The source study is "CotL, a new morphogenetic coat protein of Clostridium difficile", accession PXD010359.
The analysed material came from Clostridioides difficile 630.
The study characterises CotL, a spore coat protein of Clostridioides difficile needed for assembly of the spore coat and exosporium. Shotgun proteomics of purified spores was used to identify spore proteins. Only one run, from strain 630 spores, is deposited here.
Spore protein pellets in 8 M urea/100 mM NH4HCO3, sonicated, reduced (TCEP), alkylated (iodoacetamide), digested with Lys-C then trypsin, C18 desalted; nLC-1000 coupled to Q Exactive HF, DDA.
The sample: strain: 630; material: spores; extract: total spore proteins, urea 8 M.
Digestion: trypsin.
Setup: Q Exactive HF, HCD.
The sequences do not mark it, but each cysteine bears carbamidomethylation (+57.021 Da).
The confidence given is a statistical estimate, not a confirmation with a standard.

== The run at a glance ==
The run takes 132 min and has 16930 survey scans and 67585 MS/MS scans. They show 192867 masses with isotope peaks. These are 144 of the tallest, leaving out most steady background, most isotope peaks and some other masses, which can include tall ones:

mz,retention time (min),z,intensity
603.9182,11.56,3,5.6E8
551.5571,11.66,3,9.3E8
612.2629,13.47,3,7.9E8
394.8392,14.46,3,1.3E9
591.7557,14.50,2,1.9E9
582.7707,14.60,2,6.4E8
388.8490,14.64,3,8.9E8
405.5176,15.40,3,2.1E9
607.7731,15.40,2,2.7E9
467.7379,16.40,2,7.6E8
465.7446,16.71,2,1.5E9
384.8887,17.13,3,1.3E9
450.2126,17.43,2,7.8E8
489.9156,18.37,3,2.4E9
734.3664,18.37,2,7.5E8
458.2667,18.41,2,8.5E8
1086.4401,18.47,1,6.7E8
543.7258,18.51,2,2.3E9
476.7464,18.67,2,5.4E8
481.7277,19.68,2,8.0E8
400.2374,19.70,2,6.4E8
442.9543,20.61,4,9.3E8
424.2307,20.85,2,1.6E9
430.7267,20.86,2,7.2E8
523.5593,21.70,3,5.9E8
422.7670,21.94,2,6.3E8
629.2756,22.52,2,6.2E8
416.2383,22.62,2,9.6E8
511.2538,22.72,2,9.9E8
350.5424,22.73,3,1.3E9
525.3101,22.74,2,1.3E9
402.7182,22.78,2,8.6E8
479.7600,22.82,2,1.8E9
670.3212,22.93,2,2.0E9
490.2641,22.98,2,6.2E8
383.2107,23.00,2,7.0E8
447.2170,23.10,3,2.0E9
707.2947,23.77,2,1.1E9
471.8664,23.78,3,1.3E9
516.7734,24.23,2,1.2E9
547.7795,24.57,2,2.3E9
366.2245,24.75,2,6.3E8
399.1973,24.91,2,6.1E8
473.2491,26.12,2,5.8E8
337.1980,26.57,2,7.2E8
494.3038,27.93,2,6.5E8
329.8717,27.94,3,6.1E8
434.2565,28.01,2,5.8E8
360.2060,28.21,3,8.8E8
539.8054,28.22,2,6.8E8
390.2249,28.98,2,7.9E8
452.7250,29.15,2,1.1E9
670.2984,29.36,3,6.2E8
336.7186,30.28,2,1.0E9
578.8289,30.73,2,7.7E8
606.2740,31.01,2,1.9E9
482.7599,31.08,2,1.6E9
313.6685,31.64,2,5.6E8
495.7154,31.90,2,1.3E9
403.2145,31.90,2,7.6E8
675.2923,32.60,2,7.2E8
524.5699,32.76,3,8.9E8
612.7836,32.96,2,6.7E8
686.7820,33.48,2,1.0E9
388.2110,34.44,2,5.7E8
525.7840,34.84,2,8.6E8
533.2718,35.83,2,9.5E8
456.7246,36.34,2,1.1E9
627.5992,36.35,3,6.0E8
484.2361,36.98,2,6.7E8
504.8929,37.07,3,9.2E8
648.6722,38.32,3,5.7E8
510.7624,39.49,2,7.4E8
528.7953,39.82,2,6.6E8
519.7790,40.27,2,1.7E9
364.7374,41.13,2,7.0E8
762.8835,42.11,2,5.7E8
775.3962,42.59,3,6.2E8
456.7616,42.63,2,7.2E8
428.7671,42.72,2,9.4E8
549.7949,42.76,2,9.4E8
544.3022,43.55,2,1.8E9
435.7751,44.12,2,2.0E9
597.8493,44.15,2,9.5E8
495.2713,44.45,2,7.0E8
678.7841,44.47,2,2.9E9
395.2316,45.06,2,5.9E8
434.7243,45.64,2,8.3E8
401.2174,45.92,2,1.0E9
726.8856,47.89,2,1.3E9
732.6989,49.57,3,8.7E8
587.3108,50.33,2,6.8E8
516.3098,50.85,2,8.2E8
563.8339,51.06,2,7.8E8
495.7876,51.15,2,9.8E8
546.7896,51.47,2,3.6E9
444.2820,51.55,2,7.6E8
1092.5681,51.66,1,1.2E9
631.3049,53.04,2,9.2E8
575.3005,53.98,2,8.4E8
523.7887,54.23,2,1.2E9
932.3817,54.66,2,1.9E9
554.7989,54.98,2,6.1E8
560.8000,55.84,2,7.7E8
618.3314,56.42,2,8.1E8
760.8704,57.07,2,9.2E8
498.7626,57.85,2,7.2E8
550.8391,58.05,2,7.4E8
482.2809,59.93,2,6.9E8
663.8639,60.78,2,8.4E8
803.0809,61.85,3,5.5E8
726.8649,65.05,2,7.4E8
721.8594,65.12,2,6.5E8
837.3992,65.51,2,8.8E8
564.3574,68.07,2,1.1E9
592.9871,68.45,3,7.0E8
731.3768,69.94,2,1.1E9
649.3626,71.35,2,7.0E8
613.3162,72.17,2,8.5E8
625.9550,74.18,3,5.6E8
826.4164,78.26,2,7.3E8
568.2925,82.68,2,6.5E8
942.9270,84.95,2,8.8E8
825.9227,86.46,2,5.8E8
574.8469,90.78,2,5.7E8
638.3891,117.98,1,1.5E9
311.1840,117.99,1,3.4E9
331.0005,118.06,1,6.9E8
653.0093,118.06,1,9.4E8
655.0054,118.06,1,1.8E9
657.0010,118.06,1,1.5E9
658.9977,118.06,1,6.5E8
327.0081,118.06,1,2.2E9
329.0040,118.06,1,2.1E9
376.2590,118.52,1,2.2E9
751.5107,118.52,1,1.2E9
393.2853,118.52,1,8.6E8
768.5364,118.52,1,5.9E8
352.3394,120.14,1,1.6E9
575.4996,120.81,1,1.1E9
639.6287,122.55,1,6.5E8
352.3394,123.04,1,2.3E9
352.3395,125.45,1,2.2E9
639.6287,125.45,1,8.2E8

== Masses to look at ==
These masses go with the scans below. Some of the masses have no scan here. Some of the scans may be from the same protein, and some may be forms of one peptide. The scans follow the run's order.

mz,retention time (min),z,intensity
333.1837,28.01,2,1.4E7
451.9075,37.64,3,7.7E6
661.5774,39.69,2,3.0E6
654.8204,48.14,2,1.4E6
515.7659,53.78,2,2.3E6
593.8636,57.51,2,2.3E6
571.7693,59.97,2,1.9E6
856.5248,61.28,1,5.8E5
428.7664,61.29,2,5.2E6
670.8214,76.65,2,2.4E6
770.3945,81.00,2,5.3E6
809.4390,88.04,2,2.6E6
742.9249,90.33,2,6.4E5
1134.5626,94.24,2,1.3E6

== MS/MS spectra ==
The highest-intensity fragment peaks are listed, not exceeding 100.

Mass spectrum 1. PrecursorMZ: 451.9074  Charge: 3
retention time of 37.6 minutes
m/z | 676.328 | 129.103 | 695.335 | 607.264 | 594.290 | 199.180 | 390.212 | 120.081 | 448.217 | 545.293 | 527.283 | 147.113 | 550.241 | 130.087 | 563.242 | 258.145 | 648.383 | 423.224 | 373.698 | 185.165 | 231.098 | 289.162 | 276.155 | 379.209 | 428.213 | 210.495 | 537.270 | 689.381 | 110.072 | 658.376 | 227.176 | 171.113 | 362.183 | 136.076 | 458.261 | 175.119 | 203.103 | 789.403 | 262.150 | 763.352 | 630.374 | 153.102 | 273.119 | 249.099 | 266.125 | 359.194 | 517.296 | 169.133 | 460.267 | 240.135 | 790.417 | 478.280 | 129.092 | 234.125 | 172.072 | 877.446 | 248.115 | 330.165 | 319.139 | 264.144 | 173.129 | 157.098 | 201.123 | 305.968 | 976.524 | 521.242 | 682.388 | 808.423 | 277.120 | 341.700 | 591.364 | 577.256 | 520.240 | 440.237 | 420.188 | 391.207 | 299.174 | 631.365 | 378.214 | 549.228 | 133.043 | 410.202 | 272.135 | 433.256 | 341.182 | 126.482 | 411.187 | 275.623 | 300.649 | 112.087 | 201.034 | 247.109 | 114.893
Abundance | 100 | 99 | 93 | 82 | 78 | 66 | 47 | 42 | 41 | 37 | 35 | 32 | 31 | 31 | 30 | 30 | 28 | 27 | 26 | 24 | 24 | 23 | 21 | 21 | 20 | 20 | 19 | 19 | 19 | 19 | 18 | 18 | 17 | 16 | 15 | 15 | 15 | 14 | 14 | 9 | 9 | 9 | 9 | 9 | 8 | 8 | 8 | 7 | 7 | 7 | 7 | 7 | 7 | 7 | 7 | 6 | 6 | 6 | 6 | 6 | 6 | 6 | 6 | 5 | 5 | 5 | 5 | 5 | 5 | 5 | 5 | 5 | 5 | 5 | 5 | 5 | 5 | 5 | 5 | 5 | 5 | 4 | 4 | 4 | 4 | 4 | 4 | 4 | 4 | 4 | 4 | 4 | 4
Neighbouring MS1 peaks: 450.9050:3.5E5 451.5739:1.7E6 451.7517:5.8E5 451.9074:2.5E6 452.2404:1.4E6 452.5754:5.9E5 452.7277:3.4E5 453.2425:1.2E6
Explained peaks: 110.072 imm. H, 112.087 imm. R-NH3, 133.043 imm. C(cam), 175.119 y1, 248.115 b2-H2O, 249.099 b2-NH3, 266.125 b2, 272.135 y3-NH3, 275.623 y5^2, 289.162 y3, 362.183 b3-NH3, 379.209 b3, 390.212 y4, 460.267 b4-H2O, 478.280 b4, 550.241 y5, 591.364 b5, 607.264 y6, 630.374 b6-H2O, 631.365 b6-NH3, 648.383 b6, 763.352 y8
Peptide call: QHLVIGVGCTGGR
ID confidence: firm
Apparently also in the isolation window: KTEVSLTGNFEK (3+), giving 147.113 y1, 276.155 y2, 359.194 b3, 423.224 y3, 458.261 b4, 537.270 y4, 545.293 b5, 594.290 y5, 658.376 b6, 695.335 y6, 808.423 y7

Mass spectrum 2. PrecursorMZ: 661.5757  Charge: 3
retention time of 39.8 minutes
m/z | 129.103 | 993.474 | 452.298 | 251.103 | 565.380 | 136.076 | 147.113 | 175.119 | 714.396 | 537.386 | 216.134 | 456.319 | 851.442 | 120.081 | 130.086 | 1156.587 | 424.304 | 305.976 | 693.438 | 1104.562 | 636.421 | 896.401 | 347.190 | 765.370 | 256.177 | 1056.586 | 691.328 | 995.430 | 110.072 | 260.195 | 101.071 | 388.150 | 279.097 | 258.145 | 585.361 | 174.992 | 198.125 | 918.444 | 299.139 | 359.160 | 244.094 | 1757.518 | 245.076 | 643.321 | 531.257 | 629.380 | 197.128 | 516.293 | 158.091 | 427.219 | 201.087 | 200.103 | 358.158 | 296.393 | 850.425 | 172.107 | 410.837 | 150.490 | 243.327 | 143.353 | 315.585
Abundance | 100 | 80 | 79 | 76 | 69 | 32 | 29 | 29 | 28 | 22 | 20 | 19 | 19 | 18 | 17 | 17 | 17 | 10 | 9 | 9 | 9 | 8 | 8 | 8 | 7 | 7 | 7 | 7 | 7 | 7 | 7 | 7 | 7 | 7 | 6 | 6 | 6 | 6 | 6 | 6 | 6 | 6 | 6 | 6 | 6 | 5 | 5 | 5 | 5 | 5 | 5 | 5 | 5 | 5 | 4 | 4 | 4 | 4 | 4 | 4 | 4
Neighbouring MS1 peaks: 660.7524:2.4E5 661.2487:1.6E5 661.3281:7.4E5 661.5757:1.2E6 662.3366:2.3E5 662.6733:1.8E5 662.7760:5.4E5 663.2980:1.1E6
Explained peaks: none
Peptide call: not identified

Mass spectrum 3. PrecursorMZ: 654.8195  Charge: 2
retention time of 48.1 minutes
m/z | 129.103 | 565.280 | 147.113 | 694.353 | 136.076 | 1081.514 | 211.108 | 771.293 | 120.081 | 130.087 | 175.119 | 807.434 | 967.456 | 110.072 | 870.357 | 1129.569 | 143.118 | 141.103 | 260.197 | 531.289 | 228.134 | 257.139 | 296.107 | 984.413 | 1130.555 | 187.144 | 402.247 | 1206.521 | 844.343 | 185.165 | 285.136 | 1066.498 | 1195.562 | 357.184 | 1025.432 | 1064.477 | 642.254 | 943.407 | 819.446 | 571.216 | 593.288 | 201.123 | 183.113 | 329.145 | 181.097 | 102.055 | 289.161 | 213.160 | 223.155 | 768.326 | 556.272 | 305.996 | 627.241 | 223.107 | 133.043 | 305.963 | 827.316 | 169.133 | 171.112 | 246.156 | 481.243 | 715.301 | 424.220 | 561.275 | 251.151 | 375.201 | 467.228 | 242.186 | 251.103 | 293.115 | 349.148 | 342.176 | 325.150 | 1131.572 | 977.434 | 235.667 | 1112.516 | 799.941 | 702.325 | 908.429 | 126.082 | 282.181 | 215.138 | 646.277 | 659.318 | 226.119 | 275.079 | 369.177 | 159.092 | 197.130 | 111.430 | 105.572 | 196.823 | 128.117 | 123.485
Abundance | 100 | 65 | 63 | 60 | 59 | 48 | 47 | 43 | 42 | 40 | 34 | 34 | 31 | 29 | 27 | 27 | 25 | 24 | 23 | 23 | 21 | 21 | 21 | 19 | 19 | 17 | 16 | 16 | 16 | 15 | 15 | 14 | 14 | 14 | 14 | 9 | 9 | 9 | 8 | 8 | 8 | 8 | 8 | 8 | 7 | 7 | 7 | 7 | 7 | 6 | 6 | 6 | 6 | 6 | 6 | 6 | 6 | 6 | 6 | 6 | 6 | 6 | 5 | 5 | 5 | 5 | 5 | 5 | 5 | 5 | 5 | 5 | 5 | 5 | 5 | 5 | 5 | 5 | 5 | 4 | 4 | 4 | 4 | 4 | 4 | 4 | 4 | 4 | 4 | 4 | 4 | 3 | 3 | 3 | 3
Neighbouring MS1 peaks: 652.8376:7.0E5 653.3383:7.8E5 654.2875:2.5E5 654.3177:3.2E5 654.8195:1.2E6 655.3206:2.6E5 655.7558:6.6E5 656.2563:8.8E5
Explained peaks: 102.055 imm. E, 133.043 imm. C(cam), 136.076 imm. Y, 175.119 y1, 211.108 b2-NH3, 228.134 b2, 289.161 y2, 325.150 b3-NH3, 342.176 b3, 402.247 y3, 531.289 y4, 694.353 y5, 807.434 y6, 967.456 y7, 1064.477 y8-NH3, 1081.514 y8, 1195.562 y9
Peptide call: INNCLYELNR
ID confidence: firm

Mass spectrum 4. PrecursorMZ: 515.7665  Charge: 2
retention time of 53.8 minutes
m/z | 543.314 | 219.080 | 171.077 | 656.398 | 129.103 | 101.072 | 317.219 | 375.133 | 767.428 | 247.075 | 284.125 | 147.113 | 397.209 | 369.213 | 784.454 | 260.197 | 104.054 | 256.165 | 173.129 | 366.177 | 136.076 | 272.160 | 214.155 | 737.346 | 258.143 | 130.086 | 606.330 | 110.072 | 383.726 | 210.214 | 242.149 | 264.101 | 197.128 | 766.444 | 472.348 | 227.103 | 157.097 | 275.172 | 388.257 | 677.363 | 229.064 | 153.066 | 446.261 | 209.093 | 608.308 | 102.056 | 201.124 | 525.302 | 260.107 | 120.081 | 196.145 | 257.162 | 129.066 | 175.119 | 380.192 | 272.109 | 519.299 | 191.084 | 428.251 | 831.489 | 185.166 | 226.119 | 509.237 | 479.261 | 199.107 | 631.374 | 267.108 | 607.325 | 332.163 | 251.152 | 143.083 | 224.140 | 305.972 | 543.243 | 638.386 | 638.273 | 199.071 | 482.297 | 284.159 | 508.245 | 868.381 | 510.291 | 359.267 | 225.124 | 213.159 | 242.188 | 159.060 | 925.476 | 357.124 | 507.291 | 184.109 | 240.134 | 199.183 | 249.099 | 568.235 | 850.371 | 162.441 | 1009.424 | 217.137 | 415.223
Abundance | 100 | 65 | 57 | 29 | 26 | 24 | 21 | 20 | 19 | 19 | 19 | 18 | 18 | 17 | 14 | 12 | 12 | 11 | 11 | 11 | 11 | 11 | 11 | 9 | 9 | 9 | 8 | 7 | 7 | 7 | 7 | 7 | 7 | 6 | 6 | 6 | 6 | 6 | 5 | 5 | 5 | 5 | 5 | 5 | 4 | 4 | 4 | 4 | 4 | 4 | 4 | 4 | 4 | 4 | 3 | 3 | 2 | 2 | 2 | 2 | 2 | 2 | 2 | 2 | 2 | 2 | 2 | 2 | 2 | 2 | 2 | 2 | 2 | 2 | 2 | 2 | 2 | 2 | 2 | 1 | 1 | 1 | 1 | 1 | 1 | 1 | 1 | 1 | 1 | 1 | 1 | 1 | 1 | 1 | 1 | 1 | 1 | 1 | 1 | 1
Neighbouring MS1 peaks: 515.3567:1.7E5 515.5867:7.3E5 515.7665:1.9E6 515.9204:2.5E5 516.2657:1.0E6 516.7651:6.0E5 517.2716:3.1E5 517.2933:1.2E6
Explained peaks: 101.072 imm. Q, 102.056 imm. E, 104.054 imm. M, 129.103 y1-H2O, 130.086 y1-NH3, 147.113 y1, 199.107 internal PE-CO, 209.093 internal PE-H2O, 214.155 internal QI-CO, 219.080 a2, 227.103 internal PE, 229.064 b2-H2O, 242.149 internal QI, 242.188 y2-H2O, 247.075 b2, 260.107 internal MQ, 260.197 y2, 272.160 y5^2, 284.125 internal PEG, 317.219 y3, 357.124 b3-H2O, 375.133 b3, 383.726 y7-H2O^2, 397.209 internal IPEG, 428.251 y4-H2O, 446.261 y4, 525.302 y5-H2O, 543.314 y5, 638.386 y6-H2O, 656.398 y6, 766.444 y7-H2O, 767.428 y7-NH3, 784.454 y7
Peptide call: DMQIPEGIK
ID confidence: firm

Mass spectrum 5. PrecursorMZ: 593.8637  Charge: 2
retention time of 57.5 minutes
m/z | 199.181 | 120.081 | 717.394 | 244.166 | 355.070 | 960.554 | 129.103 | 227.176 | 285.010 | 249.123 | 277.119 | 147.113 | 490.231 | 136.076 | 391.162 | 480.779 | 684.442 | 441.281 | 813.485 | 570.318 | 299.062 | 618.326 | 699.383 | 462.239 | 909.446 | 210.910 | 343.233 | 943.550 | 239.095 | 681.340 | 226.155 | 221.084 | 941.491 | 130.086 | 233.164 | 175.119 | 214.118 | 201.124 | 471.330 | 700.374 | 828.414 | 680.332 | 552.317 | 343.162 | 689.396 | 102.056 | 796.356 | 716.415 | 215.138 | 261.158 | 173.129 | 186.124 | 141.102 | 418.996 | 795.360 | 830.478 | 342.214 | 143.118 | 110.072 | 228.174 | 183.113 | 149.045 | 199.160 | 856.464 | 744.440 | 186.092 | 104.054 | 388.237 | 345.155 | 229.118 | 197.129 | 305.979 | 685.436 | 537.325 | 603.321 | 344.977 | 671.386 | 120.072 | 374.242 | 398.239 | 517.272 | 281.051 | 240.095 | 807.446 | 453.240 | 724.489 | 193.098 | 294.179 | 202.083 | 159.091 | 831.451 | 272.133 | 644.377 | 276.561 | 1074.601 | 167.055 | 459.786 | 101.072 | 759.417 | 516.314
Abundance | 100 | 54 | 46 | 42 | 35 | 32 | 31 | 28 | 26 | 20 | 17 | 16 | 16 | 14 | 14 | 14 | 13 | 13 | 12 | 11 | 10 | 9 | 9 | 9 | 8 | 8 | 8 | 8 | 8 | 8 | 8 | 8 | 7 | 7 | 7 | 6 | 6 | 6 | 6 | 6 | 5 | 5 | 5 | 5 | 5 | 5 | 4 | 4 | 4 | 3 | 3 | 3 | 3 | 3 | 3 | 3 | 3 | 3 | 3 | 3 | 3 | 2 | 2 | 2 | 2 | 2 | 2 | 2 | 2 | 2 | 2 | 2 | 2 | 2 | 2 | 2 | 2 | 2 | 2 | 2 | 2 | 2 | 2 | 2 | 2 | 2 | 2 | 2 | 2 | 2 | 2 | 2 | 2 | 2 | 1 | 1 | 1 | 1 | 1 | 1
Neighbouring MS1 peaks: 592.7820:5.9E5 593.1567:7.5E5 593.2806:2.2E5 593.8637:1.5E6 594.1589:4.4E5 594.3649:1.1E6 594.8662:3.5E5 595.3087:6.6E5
Explained peaks: 120.081 imm. F, 129.103 y1-H2O, 130.086 y1-NH3, 147.113 y1, 199.181 a2, 226.155 y2-H2O, 227.176 b2, 244.166 y2, 374.242 b3, 398.239 y7-H2O^2, 480.779 y8^2, 537.325 y9^2, 813.485 y7, 960.554 y8
Peptide call: IIFKDPKTPK
ID confidence: tentative

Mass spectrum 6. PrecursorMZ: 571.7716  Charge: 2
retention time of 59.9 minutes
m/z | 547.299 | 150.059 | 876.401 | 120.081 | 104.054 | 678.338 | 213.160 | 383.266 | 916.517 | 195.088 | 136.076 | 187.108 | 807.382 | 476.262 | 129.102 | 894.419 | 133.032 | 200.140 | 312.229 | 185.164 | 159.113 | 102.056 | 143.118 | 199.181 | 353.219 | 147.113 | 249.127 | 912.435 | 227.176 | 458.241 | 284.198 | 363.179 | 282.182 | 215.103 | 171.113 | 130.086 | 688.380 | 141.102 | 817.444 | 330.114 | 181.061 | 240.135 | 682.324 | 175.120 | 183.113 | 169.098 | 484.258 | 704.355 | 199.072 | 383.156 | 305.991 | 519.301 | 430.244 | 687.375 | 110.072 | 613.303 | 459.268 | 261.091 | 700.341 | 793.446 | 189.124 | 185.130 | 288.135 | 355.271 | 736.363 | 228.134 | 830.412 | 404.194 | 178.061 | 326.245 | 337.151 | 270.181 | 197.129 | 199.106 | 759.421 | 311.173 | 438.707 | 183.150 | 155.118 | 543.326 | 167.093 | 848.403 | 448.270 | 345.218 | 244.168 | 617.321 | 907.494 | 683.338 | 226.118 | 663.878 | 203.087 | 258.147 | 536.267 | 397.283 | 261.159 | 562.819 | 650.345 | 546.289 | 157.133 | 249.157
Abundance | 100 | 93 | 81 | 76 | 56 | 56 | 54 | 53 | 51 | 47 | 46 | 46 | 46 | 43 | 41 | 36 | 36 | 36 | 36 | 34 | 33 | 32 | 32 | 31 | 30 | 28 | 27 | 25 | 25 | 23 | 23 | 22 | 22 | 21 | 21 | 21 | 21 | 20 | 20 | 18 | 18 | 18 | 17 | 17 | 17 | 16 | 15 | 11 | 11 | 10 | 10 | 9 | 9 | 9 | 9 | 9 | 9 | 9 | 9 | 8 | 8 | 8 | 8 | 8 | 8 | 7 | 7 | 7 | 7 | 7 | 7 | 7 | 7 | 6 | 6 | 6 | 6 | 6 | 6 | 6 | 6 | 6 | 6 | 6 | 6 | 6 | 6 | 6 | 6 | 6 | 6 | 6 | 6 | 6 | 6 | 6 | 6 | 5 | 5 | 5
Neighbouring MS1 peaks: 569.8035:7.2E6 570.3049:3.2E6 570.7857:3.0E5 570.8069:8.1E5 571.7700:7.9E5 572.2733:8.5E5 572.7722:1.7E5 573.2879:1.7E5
Explained peaks: 102.056 imm. E, 104.054 imm. M, 110.072 imm. H, 150.059 y1, 167.093 a2, 195.088 b2, 249.127 y2, 282.182 internal PAL, 353.219 internal PALA, 363.179 b4, 404.194 b8^2, 438.707 b9-H2O^2, 448.270 a5, 476.262 b5, 484.258 internal PALAM, 519.301 a6, 547.299 b6, 613.303 internal PALAME, 650.345 a7, 678.338 b7, 807.382 b8, 876.401 b9-H2O, 894.419 b9
Peptide call: GHPALAMESVM
ID confidence: firm

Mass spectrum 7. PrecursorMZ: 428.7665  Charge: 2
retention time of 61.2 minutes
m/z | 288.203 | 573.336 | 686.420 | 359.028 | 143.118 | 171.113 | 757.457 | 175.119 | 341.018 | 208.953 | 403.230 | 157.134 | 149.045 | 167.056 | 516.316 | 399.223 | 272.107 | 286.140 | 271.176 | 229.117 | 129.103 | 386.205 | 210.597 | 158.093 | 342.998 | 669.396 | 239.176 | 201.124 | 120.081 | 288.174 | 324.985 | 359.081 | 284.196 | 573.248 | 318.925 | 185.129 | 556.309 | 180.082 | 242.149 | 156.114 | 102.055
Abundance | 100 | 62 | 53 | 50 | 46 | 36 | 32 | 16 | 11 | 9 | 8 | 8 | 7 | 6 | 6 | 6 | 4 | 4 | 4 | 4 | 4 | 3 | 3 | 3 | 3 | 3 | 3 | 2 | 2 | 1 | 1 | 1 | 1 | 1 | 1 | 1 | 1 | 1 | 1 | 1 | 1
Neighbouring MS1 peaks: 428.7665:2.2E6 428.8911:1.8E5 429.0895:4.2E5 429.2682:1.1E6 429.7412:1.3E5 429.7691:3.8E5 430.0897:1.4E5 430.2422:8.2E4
Explained peaks: 143.118 a2, 157.134 internal AL-CO, 158.093 y1-NH3, 171.113 b2, 175.119 y1, 185.129 internal AL, 201.124 internal ID-CO, 229.117 internal ID, 242.149 internal ALG, 271.176 y2-NH3, 284.196 b3, 286.140 internal GID, 288.203 y2, 386.205 y3-NH3, 399.223 internal LGID, 403.230 y3, 516.316 y4, 556.309 y5-NH3, 573.336 y5, 669.396 y6-NH3, 686.420 y6, 757.457 y7
Peptide call: VALGIDIR
ID confidence: firm

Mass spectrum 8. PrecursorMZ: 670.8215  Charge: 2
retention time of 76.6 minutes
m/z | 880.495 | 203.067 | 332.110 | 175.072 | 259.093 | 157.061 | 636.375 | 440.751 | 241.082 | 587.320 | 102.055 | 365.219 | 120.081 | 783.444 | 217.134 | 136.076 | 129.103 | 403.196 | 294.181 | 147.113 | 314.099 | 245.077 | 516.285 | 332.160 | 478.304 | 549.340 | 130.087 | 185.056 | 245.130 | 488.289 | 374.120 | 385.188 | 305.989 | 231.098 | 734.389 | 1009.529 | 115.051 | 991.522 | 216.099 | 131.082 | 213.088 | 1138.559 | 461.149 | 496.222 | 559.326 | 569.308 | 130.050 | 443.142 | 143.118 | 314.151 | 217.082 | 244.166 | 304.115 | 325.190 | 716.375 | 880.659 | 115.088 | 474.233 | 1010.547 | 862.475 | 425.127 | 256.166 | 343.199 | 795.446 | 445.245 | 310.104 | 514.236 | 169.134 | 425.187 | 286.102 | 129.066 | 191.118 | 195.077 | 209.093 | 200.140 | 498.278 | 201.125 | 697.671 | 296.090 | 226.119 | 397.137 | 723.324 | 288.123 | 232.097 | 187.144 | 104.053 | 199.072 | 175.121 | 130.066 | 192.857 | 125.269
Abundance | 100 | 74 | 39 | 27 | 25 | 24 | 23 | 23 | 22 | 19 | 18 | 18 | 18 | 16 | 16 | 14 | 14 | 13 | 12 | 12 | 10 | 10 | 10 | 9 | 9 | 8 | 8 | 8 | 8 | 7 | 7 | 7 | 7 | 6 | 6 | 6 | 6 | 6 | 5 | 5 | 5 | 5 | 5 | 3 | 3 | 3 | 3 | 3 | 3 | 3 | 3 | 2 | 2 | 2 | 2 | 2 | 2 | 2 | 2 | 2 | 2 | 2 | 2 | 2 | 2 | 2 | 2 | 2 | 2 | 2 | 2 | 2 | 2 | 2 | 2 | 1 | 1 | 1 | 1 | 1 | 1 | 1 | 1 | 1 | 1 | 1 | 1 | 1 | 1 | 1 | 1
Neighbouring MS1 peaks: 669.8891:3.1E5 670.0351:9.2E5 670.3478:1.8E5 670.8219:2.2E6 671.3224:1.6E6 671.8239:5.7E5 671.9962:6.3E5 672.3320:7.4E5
Explained peaks: none
Peptide call: no confident match

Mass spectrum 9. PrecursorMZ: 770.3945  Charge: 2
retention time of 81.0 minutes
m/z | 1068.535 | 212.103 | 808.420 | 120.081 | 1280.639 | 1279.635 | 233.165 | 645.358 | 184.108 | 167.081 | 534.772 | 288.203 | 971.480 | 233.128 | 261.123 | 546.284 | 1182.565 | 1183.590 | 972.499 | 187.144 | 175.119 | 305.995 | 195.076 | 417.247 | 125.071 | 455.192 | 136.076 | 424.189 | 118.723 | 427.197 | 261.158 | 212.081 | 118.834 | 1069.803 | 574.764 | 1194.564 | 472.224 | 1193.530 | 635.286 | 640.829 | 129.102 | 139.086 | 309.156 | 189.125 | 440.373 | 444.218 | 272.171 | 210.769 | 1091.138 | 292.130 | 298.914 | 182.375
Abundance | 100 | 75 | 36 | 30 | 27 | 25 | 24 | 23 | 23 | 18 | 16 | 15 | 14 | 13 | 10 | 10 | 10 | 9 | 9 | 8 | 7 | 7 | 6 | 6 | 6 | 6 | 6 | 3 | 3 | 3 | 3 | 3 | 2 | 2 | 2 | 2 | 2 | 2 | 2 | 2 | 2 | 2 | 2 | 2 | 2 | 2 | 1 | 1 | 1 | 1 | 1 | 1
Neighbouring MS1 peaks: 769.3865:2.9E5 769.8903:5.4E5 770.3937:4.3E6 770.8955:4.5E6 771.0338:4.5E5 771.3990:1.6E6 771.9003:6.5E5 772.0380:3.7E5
Explained peaks: 120.081 imm. F, 136.076 imm. Y, 175.119 y1, 184.108 internal PN-CO, 212.103 internal PN, 233.128 internal PY-CO, 233.165 a2, 261.123 internal PY, 261.158 b2, 288.203 y2, 309.156 internal PNP, 417.247 y3, 424.189 internal PYY, 534.772 y8^2, 546.284 y4, 635.286 internal PNPYY, 645.358 y5, 808.420 y6, 971.480 y7, 1068.535 y8, 1182.565 y9, 1279.635 y10, 1280.639 y10 isotope
Peptide call: FLPNPYYVEELR
ID confidence: firm

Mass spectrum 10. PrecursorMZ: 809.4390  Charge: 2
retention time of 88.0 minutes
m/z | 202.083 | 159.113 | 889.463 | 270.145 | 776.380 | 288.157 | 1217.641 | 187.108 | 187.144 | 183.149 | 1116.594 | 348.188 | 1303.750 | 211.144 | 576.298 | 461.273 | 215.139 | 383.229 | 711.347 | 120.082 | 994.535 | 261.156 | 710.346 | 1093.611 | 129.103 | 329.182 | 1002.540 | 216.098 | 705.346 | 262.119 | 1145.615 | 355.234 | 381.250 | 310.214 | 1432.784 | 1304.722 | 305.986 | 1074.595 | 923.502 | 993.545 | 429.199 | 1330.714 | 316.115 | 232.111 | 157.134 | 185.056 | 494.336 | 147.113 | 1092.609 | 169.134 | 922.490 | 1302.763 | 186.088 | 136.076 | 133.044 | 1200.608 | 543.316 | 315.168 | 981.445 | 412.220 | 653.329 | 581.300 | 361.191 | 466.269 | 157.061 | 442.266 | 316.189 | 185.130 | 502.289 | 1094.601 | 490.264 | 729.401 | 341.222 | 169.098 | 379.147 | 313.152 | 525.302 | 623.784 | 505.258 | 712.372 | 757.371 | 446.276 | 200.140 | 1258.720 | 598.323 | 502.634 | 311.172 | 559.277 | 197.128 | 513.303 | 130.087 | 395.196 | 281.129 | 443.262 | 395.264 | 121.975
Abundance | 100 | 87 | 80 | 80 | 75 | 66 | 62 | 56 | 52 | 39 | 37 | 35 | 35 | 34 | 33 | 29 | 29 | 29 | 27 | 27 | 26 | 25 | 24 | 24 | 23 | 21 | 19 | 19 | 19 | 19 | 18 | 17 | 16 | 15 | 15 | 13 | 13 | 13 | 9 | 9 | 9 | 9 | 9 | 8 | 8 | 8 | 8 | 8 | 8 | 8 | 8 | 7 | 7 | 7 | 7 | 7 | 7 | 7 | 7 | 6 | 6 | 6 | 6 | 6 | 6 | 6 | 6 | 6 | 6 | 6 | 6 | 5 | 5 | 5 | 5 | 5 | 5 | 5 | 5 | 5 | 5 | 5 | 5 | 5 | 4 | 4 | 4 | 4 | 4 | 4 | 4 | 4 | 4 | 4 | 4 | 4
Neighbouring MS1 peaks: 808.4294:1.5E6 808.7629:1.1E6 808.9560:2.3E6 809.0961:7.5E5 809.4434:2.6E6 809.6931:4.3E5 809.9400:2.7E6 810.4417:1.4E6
Explained peaks: 129.103 y1-H2O, 130.087 y1-NH3, 147.113 y1, 157.134 internal IA-CO, 159.113 a2, 169.098 b2-H2O, 185.130 internal IA, 187.108 b2, 187.144 internal TI-CO, 197.128 internal TI-H2O, 215.139 internal TI, 216.098 internal TN, 261.156 y2, 270.145 b3-H2O, 288.157 b3, 311.172 internal ITN-H2O, 316.115 internal AED, 316.189 internal TIT, 329.182 internal ITN, 348.188 y3, 383.229 b4-H2O, 429.199 internal IAED, 442.266 internal ITNL, 443.262 y4-H2O, 461.273 y4, 502.289 b5, 559.277 y5-NH3, 576.298 y5, 598.323 b6-H2O, 705.346 y6, 776.380 y7, 889.463 y8, 1002.540 y9, 1116.594 y10, 1200.608 y11-NH3, 1217.641 y11, 1330.714 y12
Peptide call: SVTITNLIAEDLSNK
ID confidence: firm
Apparently also in the isolation window: SNIPIVALVGYTNAGK (2+), giving 202.083 b2, 315.168 b3, 412.220 b4, 490.264 y5, 525.302 b5, 653.329 y6, 710.346 y7, 993.545 y10, 1092.609 y11

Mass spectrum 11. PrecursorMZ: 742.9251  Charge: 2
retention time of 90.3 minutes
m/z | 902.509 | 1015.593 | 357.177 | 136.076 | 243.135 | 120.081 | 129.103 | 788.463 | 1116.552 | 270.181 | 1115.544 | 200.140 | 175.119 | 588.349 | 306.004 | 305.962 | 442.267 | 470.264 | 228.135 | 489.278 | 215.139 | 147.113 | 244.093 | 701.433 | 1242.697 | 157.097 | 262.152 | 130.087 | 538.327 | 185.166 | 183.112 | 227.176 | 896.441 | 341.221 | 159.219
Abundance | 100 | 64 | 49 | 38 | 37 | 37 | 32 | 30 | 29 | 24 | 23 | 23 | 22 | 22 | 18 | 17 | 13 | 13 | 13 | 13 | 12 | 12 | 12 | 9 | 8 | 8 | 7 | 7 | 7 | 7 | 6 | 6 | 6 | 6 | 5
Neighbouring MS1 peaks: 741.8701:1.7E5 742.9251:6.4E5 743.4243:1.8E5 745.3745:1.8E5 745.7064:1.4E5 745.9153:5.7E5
Explained peaks: 175.119 y1, 200.140 internal NL-CO, 215.139 a2, 227.176 internal LI, 228.135 internal NL, 243.135 b2, 244.093 internal EN, 262.152 y2, 341.221 internal NLI, 357.177 b3, 442.267 a4, 470.264 b4, 489.278 y4, 588.349 y5, 701.433 y6, 788.463 y7, 902.509 y8, 1015.593 y9
Peptide call: LENLINSLVNISR
ID confidence: firm

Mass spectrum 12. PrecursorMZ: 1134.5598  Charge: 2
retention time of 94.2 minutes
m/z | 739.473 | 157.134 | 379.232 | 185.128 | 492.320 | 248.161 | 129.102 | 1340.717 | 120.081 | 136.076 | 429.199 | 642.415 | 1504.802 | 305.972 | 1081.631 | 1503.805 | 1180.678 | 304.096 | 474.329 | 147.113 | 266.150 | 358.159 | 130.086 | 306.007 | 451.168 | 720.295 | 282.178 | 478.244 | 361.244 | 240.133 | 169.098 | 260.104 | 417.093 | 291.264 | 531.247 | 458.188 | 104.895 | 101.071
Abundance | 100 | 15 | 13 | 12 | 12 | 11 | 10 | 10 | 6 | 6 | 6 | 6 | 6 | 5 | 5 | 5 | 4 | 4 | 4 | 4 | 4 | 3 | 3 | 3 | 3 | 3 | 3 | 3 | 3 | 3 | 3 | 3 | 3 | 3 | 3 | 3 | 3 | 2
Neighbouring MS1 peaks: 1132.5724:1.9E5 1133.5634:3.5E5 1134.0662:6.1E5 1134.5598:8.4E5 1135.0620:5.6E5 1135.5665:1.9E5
Explained peaks: 120.081 imm. F, 129.102 y1-H2O, 130.086 y1-NH3, 136.076 imm. Y, 147.113 y1, 157.134 a2, 169.098 internal PA, 185.128 b2, 248.161 y2, 260.104 internal CV, 266.150 internal PPA, 304.096 internal DMG, 358.159 internal LED, 361.244 y3, 379.232 internal LPPA, 429.199 b4, 451.168 internal DMGF, 474.329 y4, 492.320 internal PPALI, 642.415 y6, 739.473 y7, 1081.631 y10, 1180.678 y11, 1340.717 y12, 1503.805 y13, 1504.802 y13 isotope
Peptide call: ALEDMGFYCVDNLPPALITK as its M+1 isotope
ID confidence: firm

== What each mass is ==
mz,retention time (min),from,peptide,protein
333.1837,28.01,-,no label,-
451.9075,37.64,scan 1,QHLVIGVGCTGGR,CD630_34000
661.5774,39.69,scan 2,no label,-
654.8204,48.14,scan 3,INNCLYELNR,histidine kinase (Q182M2)
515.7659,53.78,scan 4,DMQIPEGIK,CD630_34000
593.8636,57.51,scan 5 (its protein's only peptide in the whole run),IIFKDPKTPK (only a guess),"Site-specific integrase (A0A9P3YRF4), if the peptide is right (rests on one peptide)"
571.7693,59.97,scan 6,GHPALAMESVM,CO-methylating acetyl-CoA synthase (Q189S5)
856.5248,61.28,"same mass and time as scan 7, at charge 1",VALGIDIR,CD630_34000
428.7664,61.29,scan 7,VALGIDIR,CD630_34000
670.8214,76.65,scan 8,no label,-
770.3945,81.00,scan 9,FLPNPYYVEELR,CD630_34000
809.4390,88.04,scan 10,SVTITNLIAEDLSNK,CD630_34000
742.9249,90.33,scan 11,LENLINSLVNISR,histidine kinase (Q182M2)
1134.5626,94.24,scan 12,ALEDMGFYCVDNLPPALITK as its M+1 isotope,CD630_34000

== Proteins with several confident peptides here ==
- Scans 1, 4, 7, 9, 10 and 12: 6 peptides of Nucleotide-binding protein CD630_34000 (CD630_34000, Q180P8). These scans cover residues 20-39, 54-61, 111-119, 188-199, 242-254 and 257-271 of its 285 residues.
- Scans 3 and 11: 2 peptides of histidine kinase (CD630_25350, Q182M2). These scans cover residues 178-187 and 252-264 of its 424 residues.